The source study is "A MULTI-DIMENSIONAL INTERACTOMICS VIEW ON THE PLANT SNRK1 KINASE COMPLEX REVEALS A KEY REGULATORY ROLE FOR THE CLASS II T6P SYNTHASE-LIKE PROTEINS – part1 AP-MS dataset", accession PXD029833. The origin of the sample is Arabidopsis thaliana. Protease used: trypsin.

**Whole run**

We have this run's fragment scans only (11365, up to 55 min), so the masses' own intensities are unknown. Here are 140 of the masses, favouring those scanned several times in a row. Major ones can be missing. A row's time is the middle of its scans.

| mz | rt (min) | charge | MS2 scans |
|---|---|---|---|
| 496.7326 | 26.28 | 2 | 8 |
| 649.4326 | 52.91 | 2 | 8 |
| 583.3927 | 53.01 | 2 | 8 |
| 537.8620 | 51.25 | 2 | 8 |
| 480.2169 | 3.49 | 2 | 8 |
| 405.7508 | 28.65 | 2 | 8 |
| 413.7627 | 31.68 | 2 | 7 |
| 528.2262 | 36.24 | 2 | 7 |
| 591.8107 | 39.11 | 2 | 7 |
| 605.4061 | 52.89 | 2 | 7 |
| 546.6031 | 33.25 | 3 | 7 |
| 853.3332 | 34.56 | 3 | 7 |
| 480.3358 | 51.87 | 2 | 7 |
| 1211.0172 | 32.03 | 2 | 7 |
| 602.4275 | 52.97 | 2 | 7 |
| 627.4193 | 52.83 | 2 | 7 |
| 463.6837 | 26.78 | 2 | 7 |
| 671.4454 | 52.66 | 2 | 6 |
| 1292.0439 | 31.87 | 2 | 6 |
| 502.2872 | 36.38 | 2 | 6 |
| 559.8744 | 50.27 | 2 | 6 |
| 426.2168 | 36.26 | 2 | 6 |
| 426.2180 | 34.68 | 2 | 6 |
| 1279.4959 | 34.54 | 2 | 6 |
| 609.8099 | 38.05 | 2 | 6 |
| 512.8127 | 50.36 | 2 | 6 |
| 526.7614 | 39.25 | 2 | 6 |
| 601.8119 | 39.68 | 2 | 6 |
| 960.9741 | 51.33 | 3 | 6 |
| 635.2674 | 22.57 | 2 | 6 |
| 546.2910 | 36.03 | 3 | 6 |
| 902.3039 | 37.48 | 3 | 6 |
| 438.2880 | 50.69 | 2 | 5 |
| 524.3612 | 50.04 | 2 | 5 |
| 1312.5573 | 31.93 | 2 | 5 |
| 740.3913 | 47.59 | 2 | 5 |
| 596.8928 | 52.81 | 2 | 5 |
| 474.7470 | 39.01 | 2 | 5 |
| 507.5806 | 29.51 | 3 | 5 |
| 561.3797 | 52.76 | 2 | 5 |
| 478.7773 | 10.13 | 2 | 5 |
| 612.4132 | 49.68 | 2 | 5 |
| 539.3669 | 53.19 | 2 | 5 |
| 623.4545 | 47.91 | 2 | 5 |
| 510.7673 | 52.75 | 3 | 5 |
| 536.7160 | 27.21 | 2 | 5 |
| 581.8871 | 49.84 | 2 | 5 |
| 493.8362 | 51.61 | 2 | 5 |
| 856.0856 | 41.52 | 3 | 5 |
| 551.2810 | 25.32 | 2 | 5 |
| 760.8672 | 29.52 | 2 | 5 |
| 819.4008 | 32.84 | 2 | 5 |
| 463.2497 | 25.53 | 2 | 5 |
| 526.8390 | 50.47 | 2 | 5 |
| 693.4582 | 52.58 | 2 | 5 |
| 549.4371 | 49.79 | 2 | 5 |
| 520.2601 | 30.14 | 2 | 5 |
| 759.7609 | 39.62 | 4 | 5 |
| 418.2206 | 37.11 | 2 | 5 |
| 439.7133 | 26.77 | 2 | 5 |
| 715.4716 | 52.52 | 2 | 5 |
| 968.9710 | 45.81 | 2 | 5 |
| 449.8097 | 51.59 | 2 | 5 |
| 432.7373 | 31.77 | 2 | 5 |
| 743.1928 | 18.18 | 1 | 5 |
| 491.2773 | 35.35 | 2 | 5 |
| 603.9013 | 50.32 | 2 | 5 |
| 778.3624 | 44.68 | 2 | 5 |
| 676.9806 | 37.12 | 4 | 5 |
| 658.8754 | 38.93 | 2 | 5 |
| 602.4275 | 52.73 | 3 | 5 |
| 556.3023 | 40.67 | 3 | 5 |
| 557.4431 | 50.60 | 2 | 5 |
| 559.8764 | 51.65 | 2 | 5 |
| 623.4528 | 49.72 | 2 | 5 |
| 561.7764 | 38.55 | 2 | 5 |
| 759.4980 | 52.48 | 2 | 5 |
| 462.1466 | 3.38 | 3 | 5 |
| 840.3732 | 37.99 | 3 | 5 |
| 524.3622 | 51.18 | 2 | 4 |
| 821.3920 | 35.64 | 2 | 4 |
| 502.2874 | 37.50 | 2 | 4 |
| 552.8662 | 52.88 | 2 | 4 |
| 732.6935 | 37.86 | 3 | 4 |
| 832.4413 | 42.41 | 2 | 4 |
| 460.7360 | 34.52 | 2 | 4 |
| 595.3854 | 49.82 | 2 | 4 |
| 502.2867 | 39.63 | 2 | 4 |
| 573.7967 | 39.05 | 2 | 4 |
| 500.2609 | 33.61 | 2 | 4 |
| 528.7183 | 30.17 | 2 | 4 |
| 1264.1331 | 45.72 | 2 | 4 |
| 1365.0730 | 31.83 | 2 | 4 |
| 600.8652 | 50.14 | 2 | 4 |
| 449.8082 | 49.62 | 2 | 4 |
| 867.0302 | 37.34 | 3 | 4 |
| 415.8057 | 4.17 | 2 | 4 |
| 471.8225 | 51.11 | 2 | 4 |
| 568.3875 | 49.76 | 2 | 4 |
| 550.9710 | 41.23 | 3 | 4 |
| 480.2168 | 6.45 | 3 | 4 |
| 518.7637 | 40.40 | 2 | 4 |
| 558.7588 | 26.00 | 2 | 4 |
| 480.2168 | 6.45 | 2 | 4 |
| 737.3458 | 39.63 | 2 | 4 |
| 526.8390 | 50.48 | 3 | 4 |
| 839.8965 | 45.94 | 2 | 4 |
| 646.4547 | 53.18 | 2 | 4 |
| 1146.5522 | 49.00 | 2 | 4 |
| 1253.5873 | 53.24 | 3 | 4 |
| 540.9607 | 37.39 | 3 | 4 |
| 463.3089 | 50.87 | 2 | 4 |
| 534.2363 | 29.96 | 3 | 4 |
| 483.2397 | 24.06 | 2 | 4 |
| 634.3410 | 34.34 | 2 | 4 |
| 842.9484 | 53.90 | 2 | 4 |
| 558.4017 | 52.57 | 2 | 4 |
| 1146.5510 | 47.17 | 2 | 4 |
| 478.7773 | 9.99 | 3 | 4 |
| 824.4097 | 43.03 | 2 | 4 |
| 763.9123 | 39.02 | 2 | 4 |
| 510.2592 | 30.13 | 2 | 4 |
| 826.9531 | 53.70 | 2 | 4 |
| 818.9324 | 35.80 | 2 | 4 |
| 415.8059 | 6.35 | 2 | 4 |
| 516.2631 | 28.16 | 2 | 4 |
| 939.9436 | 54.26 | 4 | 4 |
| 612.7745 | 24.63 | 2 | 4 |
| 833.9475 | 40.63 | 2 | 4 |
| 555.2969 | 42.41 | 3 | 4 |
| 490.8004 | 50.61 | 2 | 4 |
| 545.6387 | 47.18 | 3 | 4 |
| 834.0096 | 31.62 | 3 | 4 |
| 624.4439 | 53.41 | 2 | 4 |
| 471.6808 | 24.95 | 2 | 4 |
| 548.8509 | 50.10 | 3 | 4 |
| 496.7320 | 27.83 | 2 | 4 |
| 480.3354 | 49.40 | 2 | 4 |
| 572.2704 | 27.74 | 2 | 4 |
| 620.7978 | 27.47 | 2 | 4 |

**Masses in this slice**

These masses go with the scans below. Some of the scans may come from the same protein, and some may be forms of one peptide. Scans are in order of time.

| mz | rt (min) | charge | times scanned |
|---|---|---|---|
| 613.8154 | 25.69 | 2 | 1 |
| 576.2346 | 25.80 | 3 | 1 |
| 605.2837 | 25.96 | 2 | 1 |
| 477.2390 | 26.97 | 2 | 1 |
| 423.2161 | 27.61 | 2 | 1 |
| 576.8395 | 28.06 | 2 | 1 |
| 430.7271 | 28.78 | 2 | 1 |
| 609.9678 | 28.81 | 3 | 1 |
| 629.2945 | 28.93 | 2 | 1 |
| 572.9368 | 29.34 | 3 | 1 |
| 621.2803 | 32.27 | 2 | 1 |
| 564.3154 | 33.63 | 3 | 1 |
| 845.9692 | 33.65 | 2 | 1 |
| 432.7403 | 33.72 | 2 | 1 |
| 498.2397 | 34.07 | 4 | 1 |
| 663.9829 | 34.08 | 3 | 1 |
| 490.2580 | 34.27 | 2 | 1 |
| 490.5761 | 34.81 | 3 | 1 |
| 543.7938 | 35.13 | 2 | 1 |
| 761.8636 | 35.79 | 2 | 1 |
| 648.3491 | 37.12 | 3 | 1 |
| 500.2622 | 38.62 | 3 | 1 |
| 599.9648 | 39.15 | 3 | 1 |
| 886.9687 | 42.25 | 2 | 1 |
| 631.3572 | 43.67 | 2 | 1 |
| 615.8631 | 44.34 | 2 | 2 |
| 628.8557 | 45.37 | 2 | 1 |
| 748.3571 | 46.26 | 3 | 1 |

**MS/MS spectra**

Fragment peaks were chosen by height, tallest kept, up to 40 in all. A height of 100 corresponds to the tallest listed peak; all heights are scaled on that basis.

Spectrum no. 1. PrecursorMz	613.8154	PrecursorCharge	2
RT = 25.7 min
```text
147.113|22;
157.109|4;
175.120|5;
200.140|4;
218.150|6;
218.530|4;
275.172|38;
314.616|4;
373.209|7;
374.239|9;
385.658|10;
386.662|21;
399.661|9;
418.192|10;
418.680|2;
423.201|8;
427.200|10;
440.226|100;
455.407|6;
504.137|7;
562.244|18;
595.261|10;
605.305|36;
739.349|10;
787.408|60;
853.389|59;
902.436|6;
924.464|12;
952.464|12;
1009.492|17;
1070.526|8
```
Match: RPAN[Deamidated]GAGNNVGAK (prob. 0.99)
Peak assignments: y1 147.113 | y2-H2O 200.140 | y2 218.150 | y3 275.172 | y4 374.239 | b9-H2O(2+) 418.192 | b4-NH3 423.201 | b9(2+) 427.200 | b4 440.226 | prec-NH3(2+) 605.305 | b8 739.349 | y9 787.408 | b9 853.389 | y10 902.436 | a10 924.464 | b10 952.464 | b11 1009.492 | y12 1070.526

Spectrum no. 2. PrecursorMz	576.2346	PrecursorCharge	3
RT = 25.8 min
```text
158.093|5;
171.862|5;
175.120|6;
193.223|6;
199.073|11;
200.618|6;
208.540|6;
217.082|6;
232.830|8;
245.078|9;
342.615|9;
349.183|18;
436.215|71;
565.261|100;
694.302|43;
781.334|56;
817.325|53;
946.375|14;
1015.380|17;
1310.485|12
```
Match: KEAEDEDESEESSSR (prob. 0.99)
Peak assignments: y1-NH3 158.093 | y1 175.120 | internal-ES-H2O 199.073 | internal-ES 217.082 | internal-ED 245.078 | y3 349.183 | y4 436.215 | y5 565.261 | y6 694.302 | y7 781.334 | b7 817.325 | b8 946.375 | b9-H2O 1015.380

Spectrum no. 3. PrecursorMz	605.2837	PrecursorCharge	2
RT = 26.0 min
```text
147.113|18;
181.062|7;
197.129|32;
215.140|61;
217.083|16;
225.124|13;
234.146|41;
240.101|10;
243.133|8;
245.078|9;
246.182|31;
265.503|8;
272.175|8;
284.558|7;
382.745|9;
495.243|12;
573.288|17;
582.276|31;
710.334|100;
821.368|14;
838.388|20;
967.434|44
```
Match: EIEQGASSSSSK (prob. 0.99)
Peak assignments: y1 147.113 | a2 215.140 | b2-H2O 225.124 | y2 234.146 | b2 243.133 | y5 495.243 | y6 582.276 | y8 710.334 | y9-NH3 821.368 | y9 838.388 | y10 967.434

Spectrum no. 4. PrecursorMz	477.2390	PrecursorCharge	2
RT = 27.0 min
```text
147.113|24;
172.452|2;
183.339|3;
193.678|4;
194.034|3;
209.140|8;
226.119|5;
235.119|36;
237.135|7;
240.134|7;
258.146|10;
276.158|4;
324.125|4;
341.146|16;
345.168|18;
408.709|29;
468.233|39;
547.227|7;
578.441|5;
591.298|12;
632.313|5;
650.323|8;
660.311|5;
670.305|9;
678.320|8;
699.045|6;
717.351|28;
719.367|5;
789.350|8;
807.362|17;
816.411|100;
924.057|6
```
Match: HPQDSLEK (prob. 0.99)
Peak assignments: y1 147.113 | internal-PQ 226.119 | b2 235.119 | y2-H2O 258.146 | y2 276.158 | internal-PQD 341.146 | b3-H2O 345.168 | y7(2+) 408.709 | prec-H2O(2+) 468.233 | b5-H2O 547.227 | y5 591.298 | a6 650.323 | b6-H2O 660.311 | internal-PQDSLE 670.305 | b6 678.320 | b7-H2O 789.350 | b7 807.362 | y7 816.411

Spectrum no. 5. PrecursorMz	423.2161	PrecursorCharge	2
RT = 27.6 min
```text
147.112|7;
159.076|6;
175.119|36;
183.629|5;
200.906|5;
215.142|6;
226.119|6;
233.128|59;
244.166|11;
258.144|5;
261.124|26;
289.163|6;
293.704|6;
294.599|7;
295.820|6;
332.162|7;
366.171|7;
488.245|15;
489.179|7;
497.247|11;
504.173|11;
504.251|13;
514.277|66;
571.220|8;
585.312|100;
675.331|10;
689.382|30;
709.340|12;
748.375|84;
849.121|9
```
Match: PYAPQNR (prob. 0.99)
Peak assignments: y1 175.119 | internal-PQ 226.119 | a2 233.128 | b2 261.124 | y2 289.163 | b3 332.162 | y4-NH3 497.247 | y4 514.277 | y5 585.312 | y6 748.375

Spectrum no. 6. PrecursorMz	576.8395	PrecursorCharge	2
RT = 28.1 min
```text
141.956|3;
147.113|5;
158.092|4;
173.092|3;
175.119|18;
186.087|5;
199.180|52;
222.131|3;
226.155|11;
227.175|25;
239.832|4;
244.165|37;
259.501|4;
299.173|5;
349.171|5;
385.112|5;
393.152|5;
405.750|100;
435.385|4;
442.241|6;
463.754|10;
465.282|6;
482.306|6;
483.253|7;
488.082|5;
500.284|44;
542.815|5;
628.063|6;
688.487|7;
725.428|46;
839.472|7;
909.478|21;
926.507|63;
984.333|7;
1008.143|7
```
Match: IISNPKPAANK (prob. 0.85)
Peak assignments: y1 147.113 | internal-AN-CO 158.092 | internal-AN 186.087 | a2 199.180 | internal-PK 226.155 | b2 227.175 | y9(2+) 463.754 | internal-PKPAA 465.282 | y5-NH3 483.253 | y5 500.284 | y7 725.428 | y8 839.472 | y9-NH3 909.478 | y9 926.507

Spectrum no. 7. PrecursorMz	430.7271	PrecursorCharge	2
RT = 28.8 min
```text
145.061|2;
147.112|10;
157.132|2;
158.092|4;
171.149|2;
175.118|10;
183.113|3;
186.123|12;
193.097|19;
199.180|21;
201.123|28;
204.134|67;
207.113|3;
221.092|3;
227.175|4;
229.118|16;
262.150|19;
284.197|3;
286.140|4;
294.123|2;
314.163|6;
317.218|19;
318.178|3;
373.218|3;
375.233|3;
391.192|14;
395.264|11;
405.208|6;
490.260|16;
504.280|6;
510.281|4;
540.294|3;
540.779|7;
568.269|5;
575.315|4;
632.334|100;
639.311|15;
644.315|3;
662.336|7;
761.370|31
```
Match: VEGAIESR (prob. 0.99)
Peak assignments: y1-NH3 158.092 | y1 175.118 | a2 201.123 | b2 229.118 | y2 262.150 | b3 286.140 | y3 391.192 | y4 504.280 | y5 575.315 | y6 632.334 | y7 761.370

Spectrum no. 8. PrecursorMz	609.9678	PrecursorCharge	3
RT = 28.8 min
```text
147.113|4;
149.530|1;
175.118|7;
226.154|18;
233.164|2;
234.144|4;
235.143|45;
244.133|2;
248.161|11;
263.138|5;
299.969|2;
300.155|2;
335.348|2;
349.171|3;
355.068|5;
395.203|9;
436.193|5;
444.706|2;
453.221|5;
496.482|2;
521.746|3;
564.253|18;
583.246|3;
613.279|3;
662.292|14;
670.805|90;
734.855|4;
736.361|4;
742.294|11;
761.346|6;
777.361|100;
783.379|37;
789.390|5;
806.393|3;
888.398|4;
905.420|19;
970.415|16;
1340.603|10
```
Match: YVPKPSNHQPNNNYR (prob. 0.99)
Peak assignments: y1 175.118 | internal-PK 226.154 | a2 235.143 | b2 263.138 | internal-PSNH 436.193 | y8(2+) 521.746 | internal-PSNHQ 564.253 | y10-H2O(2+) 613.279 | y11-NH3(2+) 662.292 | y11(2+) 670.805 | y12(2+) 734.855 | y6 777.361 | y13(2+) 783.379 | y7-NH3 888.398 | y7 905.420 | y11 1340.603

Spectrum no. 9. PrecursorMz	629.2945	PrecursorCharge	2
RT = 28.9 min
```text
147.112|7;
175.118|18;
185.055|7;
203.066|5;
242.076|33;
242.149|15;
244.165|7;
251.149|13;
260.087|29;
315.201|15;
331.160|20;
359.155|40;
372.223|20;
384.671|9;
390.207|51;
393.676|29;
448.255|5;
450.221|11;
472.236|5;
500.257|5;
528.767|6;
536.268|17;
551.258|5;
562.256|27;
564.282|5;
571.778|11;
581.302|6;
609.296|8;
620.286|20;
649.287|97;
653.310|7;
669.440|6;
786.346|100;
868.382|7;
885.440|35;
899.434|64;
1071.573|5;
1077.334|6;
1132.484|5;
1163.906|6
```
Match: DSGVLHSGDAGSR (prob. 0.99)
Peak assignments: y1 175.118 | b2-H2O 185.055 | b2 203.066 | b3-H2O 242.076 | internal-LH 251.149 | b3 260.087 | a4 331.160 | b4 359.155 | y8-H2O(2+) 384.671 | y4 390.207 | y8(2+) 393.676 | y9(2+) 450.221 | b5 472.236 | y6 562.256 | y12(2+) 571.778 | a6 581.302 | b6 609.296 | prec-H2O(2+) 620.286 | y7 649.287 | y8 786.346 | b9 868.382 | y9 899.434

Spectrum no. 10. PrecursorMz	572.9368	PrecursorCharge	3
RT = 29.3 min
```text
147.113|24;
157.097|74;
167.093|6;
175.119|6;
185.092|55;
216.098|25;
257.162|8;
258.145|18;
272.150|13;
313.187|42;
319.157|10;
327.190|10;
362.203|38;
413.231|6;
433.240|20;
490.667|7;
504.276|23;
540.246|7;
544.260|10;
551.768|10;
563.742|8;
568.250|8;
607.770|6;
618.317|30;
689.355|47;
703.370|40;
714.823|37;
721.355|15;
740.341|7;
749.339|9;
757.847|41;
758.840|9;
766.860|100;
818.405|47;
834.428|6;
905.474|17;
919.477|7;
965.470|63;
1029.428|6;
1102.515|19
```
Match: SPSQNTHFEANAASQK (prob. 0.99)
Peak assignments: y1 147.113 | a2 157.097 | b2 185.092 | internal-SQ 216.098 | y2-H2O 257.162 | y2-NH3 258.145 | y3 362.203 | y4 433.240 | y5 504.276 | y10(2+) 551.768 | y6 618.317 | y7 689.355 | y13-NH3(2+) 714.823 | y14-H2O(2+) 757.847 | y14(2+) 766.860 | y8 818.405 | y9 965.470 | y10 1102.515

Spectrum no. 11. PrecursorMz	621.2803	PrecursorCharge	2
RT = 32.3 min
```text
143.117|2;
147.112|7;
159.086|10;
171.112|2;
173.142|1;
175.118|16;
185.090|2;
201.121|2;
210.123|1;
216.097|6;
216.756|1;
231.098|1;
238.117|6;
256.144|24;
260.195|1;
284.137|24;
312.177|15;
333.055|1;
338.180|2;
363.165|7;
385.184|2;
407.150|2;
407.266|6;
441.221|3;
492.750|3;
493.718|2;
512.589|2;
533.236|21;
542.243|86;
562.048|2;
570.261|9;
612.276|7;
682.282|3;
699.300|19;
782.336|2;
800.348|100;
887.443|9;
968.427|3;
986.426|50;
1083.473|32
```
Match: GTPWTEEEHR (prob. 0.99)
Peak assignments: y1 175.118 | internal-TE 231.098 | b3-H2O 238.117 | internal-PW-CO 256.144 | internal-PW 284.137 | y2 312.177 | internal-TPW 385.184 | y3 441.221 | y7(2+) 493.718 | y8-H2O(2+) 533.236 | y8(2+) 542.243 | y4 570.261 | prec-H2O(2+) 612.276 | y5-NH3 682.282 | y5 699.300 | y6-H2O 782.336 | y6 800.348 | y7-H2O 968.427 | y7 986.426 | y8 1083.473

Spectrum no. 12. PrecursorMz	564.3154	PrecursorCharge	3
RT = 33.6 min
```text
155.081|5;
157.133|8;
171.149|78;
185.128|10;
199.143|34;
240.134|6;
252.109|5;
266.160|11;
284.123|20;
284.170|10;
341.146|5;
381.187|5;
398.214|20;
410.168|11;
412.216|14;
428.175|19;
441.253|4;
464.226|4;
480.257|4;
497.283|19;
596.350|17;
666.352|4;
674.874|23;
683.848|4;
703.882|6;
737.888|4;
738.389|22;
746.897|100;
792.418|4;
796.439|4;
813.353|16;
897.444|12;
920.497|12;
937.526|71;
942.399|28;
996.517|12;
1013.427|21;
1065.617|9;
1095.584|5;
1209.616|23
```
Match: VVSGPGEKPMIVVNHK (prob. 0.99)
Peak assignments: internal-GP 155.081 | a2 171.149 | b2 199.143 | internal-NH 252.109 | y2-H2O 266.160 | internal-PGE 284.123 | y2 284.170 | internal-GPGE 341.146 | y3-NH3 381.187 | y3 398.214 | internal-PGEK 412.216 | internal-PMIV 441.253 | y4-NH3 480.257 | y4 497.283 | y5 596.350 | y12-NH3(2+) 666.352 | y12(2+) 674.874 | y14-H2O(2+) 737.888 | y14-NH3(2+) 738.389 | y14(2+) 746.897 | y15(2+) 796.439 | y8-NH3 920.497 | y8 937.526 | y9 1065.617 | b11 1095.584
Further peaks fit a co-eluting peptide: IAEGYEMASR (2+, m/z 563.76): b2 185.128 | y4 464.226 | y7 813.353 | y8 942.399 | y9 1013.427

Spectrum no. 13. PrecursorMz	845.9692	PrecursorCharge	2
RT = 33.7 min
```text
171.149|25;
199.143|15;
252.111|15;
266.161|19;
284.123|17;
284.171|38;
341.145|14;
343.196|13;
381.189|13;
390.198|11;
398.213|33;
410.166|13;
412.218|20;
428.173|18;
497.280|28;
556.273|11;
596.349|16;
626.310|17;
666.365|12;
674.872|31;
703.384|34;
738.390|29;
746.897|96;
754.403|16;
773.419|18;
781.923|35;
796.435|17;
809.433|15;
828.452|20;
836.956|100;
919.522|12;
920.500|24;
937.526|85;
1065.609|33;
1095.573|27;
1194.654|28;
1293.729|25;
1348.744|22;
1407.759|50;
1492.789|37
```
Same neutral mass as scan 12, at another charge and at about the same time. The peaks in common include that scan's y2, y3, y5, y8, y9, y12(2+), y14(2+) and y15(2+).
Match: VVSGPGEKPMIVVNHK (prob. 0.99)
Peak assignments: a2 171.149 | b2 199.143 | internal-NH 252.111 | y2-H2O 266.161 | internal-PGE 284.123 | y2 284.171 | internal-GPGE 341.145 | b4 343.196 | y3-NH3 381.189 | y3 398.213 | internal-PGEK 412.218 | y5 596.349 | b7 626.310 | y12-NH3(2+) 666.365 | y12(2+) 674.872 | y13(2+) 703.384 | y14-NH3(2+) 738.390 | y14(2+) 746.897 | b8 754.403 | y15(2+) 796.435 | prec-H2O(2+) 836.956 | y8-NH3 920.500 | y8 937.526 | y9 1065.609 | b11 1095.573 | b12 1194.654 | b13 1293.729 | y12 1348.744 | b14 1407.759 | y14 1492.789

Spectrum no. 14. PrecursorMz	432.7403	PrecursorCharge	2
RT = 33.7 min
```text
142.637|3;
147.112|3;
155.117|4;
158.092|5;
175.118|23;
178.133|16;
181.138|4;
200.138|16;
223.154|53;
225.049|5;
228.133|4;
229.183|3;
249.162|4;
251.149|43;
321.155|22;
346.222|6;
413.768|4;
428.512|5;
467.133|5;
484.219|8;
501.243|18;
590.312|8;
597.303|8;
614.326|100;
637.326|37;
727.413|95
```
Match: HLPDQVR (prob. 0.40)
Peak assignments: y1-NH3 158.092 | y1 175.118 | internal-QV-CO 200.138 | a2 223.154 | internal-QV 228.133 | b2 251.149 | y5-NH3 597.303 | y5 614.326 | y6 727.413

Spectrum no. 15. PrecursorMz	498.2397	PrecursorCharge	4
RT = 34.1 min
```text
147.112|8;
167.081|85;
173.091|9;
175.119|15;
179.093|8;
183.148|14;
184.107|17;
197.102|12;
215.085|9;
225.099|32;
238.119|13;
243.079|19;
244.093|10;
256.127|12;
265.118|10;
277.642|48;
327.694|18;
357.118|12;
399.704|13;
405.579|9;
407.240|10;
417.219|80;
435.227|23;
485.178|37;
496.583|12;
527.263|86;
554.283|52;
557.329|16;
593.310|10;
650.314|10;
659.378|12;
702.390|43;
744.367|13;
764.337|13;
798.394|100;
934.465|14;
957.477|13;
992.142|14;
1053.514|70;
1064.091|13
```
Match: QMDQPLSHPSAPFHGNAR (prob. 0.90)
Peak assignments: y1 175.119 | internal-SH-CO 197.102 | internal-SH 225.099 | internal-PSA-H2O 238.119 | b2-NH3 243.079 | internal-DQ 244.093 | internal-PSA 256.127 | y5(2+) 277.642 | b3-H2O 357.118 | y7(2+) 399.704 | y4 417.219 | y8(2+) 435.227 | b4-H2O 485.178 | y14(3+) 496.583 | y10(2+) 527.263 | y5 554.283 | y14(2+) 744.367 | y7 798.394 | y10 1053.514

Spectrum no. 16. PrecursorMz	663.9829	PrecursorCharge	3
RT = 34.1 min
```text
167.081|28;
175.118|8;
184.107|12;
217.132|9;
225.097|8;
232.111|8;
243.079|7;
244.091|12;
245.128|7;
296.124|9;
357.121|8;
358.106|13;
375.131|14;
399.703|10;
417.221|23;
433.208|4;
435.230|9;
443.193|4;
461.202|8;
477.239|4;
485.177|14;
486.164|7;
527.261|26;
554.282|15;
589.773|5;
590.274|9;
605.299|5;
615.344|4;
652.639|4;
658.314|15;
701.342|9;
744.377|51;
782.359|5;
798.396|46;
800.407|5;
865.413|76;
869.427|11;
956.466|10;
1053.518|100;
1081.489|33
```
The same neutral mass as scan 15, at another charge and at about the same time. The peaks in common include scan 15's y1, y4, y5, y7, y7(2+), y10, y10(2+) and y14(2+).
Match: QMDQPLSHPSAPFHGNAR (prob. 0.99)
Peak assignments: y1 175.118 | internal-SH 225.097 | a2 232.111 | b2-NH3 243.079 | internal-DQ 244.091 | b3-H2O 357.121 | b3-NH3 358.106 | b3 375.131 | y7(2+) 399.703 | y4 417.221 | internal-PLSH 435.230 | b4-H2O 485.177 | b4-NH3 486.164 | y10(2+) 527.261 | y5 554.282 | prec-NH3(3+) 658.314 | y6 701.342 | y14(2+) 744.377 | b7-H2O 782.359 | y7 798.396 | y8 869.427 | y9 956.466 | y10 1053.518
Further peaks fit a co-eluting peptide: FPSEPYQSQSR (2+, m/z 663.31): b2 245.128 | b4 461.202 | y4 477.239 | y5 605.299 | y7 865.413 | y9 1081.489

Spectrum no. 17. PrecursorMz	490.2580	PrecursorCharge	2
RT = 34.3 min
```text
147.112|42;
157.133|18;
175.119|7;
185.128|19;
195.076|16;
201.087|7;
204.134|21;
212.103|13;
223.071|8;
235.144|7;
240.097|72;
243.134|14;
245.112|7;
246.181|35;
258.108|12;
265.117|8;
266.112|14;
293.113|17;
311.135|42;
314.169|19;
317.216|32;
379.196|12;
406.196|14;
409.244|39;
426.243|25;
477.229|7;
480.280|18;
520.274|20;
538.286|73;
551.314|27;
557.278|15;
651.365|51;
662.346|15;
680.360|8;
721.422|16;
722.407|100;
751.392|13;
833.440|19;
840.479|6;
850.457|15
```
Match: EQAIEYVK (prob. 0.99)
Peak assignments: y1 147.112 | internal-AI-CO 157.133 | internal-AI 185.128 | b2-H2O 240.097 | internal-IE 243.134 | y2 246.181 | b2 258.108 | internal-EY-CO 265.117 | internal-EY 293.113 | b3-H2O 311.135 | internal-AIE 314.169 | internal-IEY 406.196 | y3 409.244 | y4-H2O 520.274 | y4 538.286 | y5 651.365 | y6 722.407 | y7-NH3 833.440 | y7 850.457
Further peaks fit a co-eluting peptide: ETAEAYLGK (2+, m/z 491.25): y2 204.134 | y3 317.216 | y4 480.280 | y5 551.314 | y6 680.360 | y7 751.392

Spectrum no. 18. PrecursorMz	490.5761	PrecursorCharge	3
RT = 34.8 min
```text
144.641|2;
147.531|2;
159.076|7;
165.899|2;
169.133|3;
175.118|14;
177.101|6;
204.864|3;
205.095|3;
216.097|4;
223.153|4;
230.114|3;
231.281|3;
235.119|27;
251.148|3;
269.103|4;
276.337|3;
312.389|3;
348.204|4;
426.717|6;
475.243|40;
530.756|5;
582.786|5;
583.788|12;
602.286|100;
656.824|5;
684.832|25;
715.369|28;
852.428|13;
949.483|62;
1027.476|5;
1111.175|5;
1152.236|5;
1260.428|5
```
Match: TGFSQPHLPNSER (prob. 0.99)
Peak assignments: b2 159.076 | y1 175.118 | internal-GF-CO 177.101 | internal-GF 205.095 | internal-SQ 216.097 | internal-HL-CO 223.153 | internal-PH 235.119 | internal-HL 251.148 | internal-PHL 348.204 | y7(2+) 426.717 | y8(2+) 475.243 | y9-NH3(2+) 530.756 | y10(2+) 582.786 | y5 602.286 | y12(2+) 684.832 | y6 715.369 | y7 852.428 | y8 949.483

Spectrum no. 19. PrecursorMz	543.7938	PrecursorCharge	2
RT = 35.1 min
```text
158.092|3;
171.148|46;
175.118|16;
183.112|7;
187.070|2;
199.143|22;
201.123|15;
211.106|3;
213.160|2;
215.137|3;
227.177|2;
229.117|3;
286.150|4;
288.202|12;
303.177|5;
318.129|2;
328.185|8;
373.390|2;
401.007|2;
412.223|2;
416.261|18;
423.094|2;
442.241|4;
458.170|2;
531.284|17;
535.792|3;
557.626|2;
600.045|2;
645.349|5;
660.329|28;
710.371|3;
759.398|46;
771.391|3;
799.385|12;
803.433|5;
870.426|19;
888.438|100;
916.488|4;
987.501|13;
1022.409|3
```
Match: VVEVEDIQR (prob. 0.99)
Peak assignments: y1-NH3 158.092 | a2 171.148 | y1 175.118 | b2 199.143 | internal-VE-CO 201.123 | internal-VE-H2O 211.106 | internal-VE 229.117 | y2-NH3 286.150 | y2 303.177 | b3 328.185 | y3 416.261 | y4 531.284 | y5 660.329 | y6 759.398 | y7-H2O 870.426 | y7 888.438 | y8 987.501

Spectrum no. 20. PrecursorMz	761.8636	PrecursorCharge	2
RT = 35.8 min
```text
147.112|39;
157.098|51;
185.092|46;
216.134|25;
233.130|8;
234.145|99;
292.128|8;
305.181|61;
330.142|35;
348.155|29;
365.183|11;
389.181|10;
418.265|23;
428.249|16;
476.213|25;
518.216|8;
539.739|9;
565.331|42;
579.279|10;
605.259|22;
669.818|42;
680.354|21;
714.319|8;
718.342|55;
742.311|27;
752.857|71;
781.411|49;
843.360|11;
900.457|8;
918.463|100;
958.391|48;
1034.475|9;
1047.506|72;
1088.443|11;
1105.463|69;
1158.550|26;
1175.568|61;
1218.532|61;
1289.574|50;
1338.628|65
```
Match: SPYQEHTDFLASK (prob. 0.99)
Peak assignments: y1 147.112 | a2 157.098 | b2 185.092 | y2-H2O 216.134 | y2 234.145 | internal-YQ 292.128 | y3 305.181 | b3-H2O 330.142 | b3 348.155 | internal-PYQ 389.181 | y4 418.265 | b4 476.213 | y5 565.331 | y10-H2O(2+) 579.279 | b5 605.259 | y11(2+) 669.818 | y6 680.354 | a6 714.319 | y12(2+) 718.342 | b6 742.311 | prec-H2O(2+) 752.857 | y7 781.411 | b7 843.360 | y8-H2O 900.457 | y8 918.463 | b8 958.391 | y9 1047.506 | b9 1105.463 | y10-NH3 1158.550 | y10 1175.568 | b10 1218.532 | b11 1289.574 | y11 1338.628

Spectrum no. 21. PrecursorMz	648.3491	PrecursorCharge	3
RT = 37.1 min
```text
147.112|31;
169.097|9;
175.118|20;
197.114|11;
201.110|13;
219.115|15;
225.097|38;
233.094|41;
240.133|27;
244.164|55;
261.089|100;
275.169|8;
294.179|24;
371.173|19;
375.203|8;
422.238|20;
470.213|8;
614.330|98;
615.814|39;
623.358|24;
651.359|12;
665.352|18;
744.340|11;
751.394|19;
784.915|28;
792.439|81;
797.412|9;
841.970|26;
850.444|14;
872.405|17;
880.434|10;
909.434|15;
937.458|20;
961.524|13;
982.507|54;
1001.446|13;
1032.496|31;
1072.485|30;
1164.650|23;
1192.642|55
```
Match: MEVPVR[Methyl]GAQPLHPAAMPK (prob. 0.35)
Peak assignments: y1 147.112 | internal-PA 169.097 | a2 233.094 | internal-PAA 240.133 | y2 244.164 | b2 261.089 | internal-PAAM 371.173 | y3 375.203 | y6 614.330 | internal-PVR[Methyl]GAQ 623.358 | b12(2+) 665.352 | y7 751.394 | b15(2+) 784.915 | y15(2+) 792.439 | y16(2+) 841.970 | b16(2+) 850.444 | y9 961.524 | b9 982.507 | a11 1164.650 | b11 1192.642

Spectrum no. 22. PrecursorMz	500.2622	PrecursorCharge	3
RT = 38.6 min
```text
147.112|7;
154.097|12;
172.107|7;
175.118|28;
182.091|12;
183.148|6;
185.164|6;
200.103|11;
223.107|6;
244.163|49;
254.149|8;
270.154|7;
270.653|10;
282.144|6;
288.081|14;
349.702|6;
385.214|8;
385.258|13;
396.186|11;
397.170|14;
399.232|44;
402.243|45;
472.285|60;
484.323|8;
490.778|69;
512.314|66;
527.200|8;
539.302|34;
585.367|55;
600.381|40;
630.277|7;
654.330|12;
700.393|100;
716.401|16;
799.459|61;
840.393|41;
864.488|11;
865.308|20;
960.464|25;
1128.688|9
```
Match: RLELFGEDHNIR (prob. 0.99)
Peak assignments: y1 175.118 | y4(2+) 270.154 | b6-H2O(2+) 349.702 | y3-NH3 385.214 | b3 399.232 | y3 402.243 | a4 484.323 | b4 512.314 | y4 539.302 | y5 654.330 | b6 716.401 | y7 840.393 | b8 960.464
Further peaks fit a co-eluting peptide: QAVDISPLR (2+, m/z 499.78): b2 200.103 | y4 472.285 | y5 585.367 | y6 700.393 | y7 799.459

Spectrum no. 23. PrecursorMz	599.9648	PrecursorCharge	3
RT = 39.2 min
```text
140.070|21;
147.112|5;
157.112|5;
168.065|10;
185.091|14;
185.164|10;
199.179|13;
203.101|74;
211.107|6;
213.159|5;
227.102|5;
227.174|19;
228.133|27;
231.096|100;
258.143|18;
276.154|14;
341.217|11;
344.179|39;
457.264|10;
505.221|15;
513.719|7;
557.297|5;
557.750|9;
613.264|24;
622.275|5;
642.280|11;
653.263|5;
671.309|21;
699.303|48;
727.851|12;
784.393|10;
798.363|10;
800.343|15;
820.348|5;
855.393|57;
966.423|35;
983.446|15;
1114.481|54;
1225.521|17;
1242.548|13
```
Match: TELLVQMQGVGHNDEK (prob. 0.99)
Peak assignments: y1 147.112 | internal-LV-CO 185.164 | internal-LL-CO 199.179 | a2 203.101 | internal-LV 213.159 | internal-LL 227.174 | internal-VQ 228.133 | b2 231.096 | y2-H2O 258.143 | y2 276.154 | internal-LVQ 341.217 | b3 344.179 | b4 457.264 | y4 505.221 | y10(2+) 557.750 | y11-NH3(2+) 613.264 | y5 642.280 | y12(2+) 671.309 | y6 699.303 | y13(2+) 727.851 | y14(2+) 784.393 | y7 798.363 | y8 855.393 | y9-NH3 966.423 | y9 983.446 | y10 1114.481 | y11-NH3 1225.521 | y11 1242.548

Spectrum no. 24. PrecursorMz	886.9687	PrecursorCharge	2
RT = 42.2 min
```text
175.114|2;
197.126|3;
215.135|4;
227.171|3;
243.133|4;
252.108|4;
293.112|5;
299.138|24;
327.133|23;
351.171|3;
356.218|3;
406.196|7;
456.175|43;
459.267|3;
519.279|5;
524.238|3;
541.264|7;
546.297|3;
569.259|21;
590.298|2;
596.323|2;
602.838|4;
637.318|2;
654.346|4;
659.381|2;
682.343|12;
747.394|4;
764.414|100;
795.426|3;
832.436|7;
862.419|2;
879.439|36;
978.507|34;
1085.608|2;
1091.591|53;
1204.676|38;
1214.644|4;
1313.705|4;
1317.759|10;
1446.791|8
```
Match: YYEIILVDPAHNAVR (prob. 0.99)
Peak assignments: internal-EI 243.133 | internal-HN 252.108 | internal-YE 293.112 | a2 299.138 | b2 327.133 | internal-EII 356.218 | internal-YEI 406.196 | b3 456.175 | y4 459.267 | internal-YEII 519.279 | a4 541.264 | y10(2+) 546.297 | b4 569.259 | internal-PAHNAV 590.298 | y5 596.323 | y11(2+) 602.838 | a5 654.346 | y12(2+) 659.381 | b5 682.343 | y7-NH3 747.394 | y7 764.414 | b6 795.426 | y8-NH3 862.419 | y8 879.439 | y9 978.507 | y10 1091.591 | y11 1204.676 | y12 1317.759 | y13 1446.791

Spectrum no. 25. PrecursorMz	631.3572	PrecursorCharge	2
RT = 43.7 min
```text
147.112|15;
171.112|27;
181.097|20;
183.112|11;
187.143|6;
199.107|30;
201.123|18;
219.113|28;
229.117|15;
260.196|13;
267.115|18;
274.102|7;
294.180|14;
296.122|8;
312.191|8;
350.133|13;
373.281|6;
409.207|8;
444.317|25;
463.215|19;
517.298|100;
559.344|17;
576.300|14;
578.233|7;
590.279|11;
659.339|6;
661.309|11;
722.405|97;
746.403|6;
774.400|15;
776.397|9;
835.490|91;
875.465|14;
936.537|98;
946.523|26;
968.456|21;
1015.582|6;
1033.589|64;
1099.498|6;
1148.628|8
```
Match: LDPTIYDALIK (prob. 0.99)
Peak assignments: y1 147.112 | internal-PT-CO 171.112 | internal-PT-H2O 181.097 | internal-PT 199.107 | a2 201.123 | b2 229.117 | y2 260.196 | internal-PTI-H2O 294.180 | internal-PTI 312.191 | internal-YDA 350.133 | y3 373.281 | b4-H2O 409.207 | y4 444.317 | internal-IYDA 463.215 | y9(2+) 517.298 | y5 559.344 | internal-PTIYD 590.279 | y6 722.405 | y7 835.490 | y8 936.537 | y9-H2O 1015.582 | y9 1033.589

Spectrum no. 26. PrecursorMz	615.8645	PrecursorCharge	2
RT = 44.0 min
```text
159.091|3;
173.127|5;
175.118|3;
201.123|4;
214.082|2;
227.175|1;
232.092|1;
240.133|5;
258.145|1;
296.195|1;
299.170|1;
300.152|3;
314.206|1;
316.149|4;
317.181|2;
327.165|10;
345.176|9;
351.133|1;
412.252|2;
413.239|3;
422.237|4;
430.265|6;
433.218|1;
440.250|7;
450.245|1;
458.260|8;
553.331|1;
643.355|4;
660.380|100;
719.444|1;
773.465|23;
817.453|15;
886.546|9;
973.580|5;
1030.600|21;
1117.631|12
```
Match: LSGSLIPIFQR (prob. 0.99)
Peak assignments: a2 173.127 | y1 175.118 | b2 201.123 | internal-SGS-H2O 214.082 | internal-LI 227.175 | internal-SGS 232.092 | b3-H2O 240.133 | b3 258.145 | internal-SLI-H2O 296.195 | internal-SLI 314.206 | a4 317.181 | b4-H2O 327.165 | b4 345.176 | a5 430.265 | y3-NH3 433.218 | b5-H2O 440.250 | y3 450.245 | b5 458.260 | b6-H2O 553.331 | y5-NH3 643.355 | y5 660.380 | y6 773.465 | y7 886.546 | y8 973.580 | y9 1030.600 | y10 1117.631

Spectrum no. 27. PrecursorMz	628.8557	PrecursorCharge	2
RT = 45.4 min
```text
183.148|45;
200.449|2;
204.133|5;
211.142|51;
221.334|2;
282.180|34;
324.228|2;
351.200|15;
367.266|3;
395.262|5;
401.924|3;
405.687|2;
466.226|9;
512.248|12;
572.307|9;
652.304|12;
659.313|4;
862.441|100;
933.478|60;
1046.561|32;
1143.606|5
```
Match: IPIAPINFSER (prob. 0.99)
Peak assignments: a2 183.148 | b2 211.142 | internal-PIA 282.180 | b3 324.228 | b4 395.262 | y10(2+) 572.307 | y5 652.304 | y7 862.441 | y8 933.478 | y9 1046.561 | y10 1143.606

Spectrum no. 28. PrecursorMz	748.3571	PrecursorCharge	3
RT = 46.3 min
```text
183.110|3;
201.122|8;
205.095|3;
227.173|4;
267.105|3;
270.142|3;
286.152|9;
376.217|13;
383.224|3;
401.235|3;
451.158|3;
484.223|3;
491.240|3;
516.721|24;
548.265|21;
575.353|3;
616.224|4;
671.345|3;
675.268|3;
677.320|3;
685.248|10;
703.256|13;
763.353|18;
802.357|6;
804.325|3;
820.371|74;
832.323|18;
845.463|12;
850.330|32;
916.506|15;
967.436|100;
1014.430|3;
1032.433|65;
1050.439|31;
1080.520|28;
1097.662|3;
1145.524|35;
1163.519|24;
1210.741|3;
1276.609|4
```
Match: EHSDFSFLSLIFGSQGDTQK (prob. 0.99)
Peak assignments: internal-LS-H2O 183.110 | internal-LS 201.122 | internal-FG 205.095 | internal-LI 227.173 | b2 267.105 | y3 376.217 | b4-H2O 451.158 | y9(2+) 484.223 | y4 491.240 | b9-H2O(2+) 516.721 | y5 548.265 | b5 616.224 | a6 675.268 | b6-H2O 685.248 | b6 703.256 | y7 763.353 | y8-H2O 802.357 | y8 820.371 | b7-H2O 832.323 | b7 850.330 | y9 967.436 | b9-H2O 1032.433 | b9 1050.439 | y10 1080.520 | b10-H2O 1145.524 | b10 1163.519 | b11 1276.609

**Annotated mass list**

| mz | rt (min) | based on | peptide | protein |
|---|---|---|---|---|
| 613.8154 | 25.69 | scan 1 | RPAN[Deamidated]GAGNNVGAK | hypothetical protein (A0A7G2DTN6) |
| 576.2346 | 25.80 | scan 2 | KEAEDEDESEESSSR | AMC4 |
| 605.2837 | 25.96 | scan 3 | EIEQGASSSSSK | PDX2 |
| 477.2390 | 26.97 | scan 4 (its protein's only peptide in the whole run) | HPQDSLEK | COG7 (rests on one peptide) |
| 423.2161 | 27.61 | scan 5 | PYAPQNR | At2g43770 (O22826) |
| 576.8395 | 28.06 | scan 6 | IISNPKPAANK | At3g52120 |
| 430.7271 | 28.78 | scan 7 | VEGAIESR | AMC4 |
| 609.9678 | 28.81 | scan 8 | YVPKPSNHQPNNNYR | Endonuclease or glycosyl hydrolase (A0A654FJZ8) |
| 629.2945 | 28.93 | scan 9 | DSGVLHSGDAGSR | At3g52120 |
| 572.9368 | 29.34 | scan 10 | SPSQNTHFEANAASQK | RH40 |
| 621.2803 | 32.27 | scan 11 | GTPWTEEEHR | KUA1 |
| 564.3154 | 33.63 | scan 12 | VVSGPGEKPMIVVNHK | HSP70-4 |
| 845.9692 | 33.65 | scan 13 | VVSGPGEKPMIVVNHK | HSP70-4 |
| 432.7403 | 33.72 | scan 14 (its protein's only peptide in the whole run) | HLPDQVR (only a guess) | F8M12.22, if the peptide is right (rests on one peptide) |
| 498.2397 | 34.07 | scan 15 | QMDQPLSHPSAPFHGNAR | Transcription or splicing factor-like protein (Q9LHC3) |
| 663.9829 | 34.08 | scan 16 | QMDQPLSHPSAPFHGNAR | Transcription or splicing factor-like protein (Q9LHC3) |
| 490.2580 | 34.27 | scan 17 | EQAIEYVK | SKD1 |
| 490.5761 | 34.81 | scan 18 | TGFSQPHLPNSER | RH40 |
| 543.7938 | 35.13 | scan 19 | VVEVEDIQR | RuvB-like helicase (A0A654GEZ2) |
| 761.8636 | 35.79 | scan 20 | SPYQEHTDFLASK | RPS2C |
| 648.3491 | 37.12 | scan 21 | MEVPVR[Methyl]GAQPLHPAAMPK (only a guess) | RH40, if the peptide is right |
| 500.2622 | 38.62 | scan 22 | RLELFGEDHNIR | hypothetical protein (A0A7G2EYF9) |
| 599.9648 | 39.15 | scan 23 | TELLVQMQGVGHNDEK | SKD1 |
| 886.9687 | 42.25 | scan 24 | YYEIILVDPAHNAVR | RPL15A (or a close relative) |
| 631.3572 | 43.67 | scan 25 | LDPTIYDALIK | RIN1 |
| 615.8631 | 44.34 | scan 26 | LSGSLIPIFQR | Transcription or splicing factor-like protein (Q9LHC3) |
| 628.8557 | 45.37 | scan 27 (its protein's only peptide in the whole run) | IPIAPINFSER | Uncharacterized protein At2g04370 (Q9SJD2) (rests on one peptide) |
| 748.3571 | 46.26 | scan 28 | EHSDFSFLSLIFGSQGDTQK | Transcription or splicing factor-like protein (Q9LHC3) |

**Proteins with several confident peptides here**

- Scans 2 and 7: 2 peptides of Metacaspase-4 (AMC4, O64517). These scans cover residues 158-172 and 183-190 of its 418 residues.
- Scans 6 and 9: 2 peptides of SURP and G-patch domain-containing protein 1-like protein (At3g52120, Q94C11). These scans cover residues 45-55 and 201-213 of its 443 residues.
- Scans 10 and 18: 2 peptides of DEAD-box ATP-dependent RNA helicase 40 (RH40, Q9SQV1). These scans cover residues 235-263 of its 1088 residues. Scan 21 may belong here too.
- Scans 15, 16, 26 and 28: 3 peptides of Transcription or splicing factor-like protein (Q9LHC3). These scans cover residues 25-35, 153-172 and 534-551 of its 617 residues.
- Scans 17 and 23: 2 peptides of Protein SUPPRESSOR OF K(+) TRANSPORT GROWTH DEFECT 1 (SKD1, Q9ZNT0). These scans cover residues 7-14 and 254-269 of its 435 residues.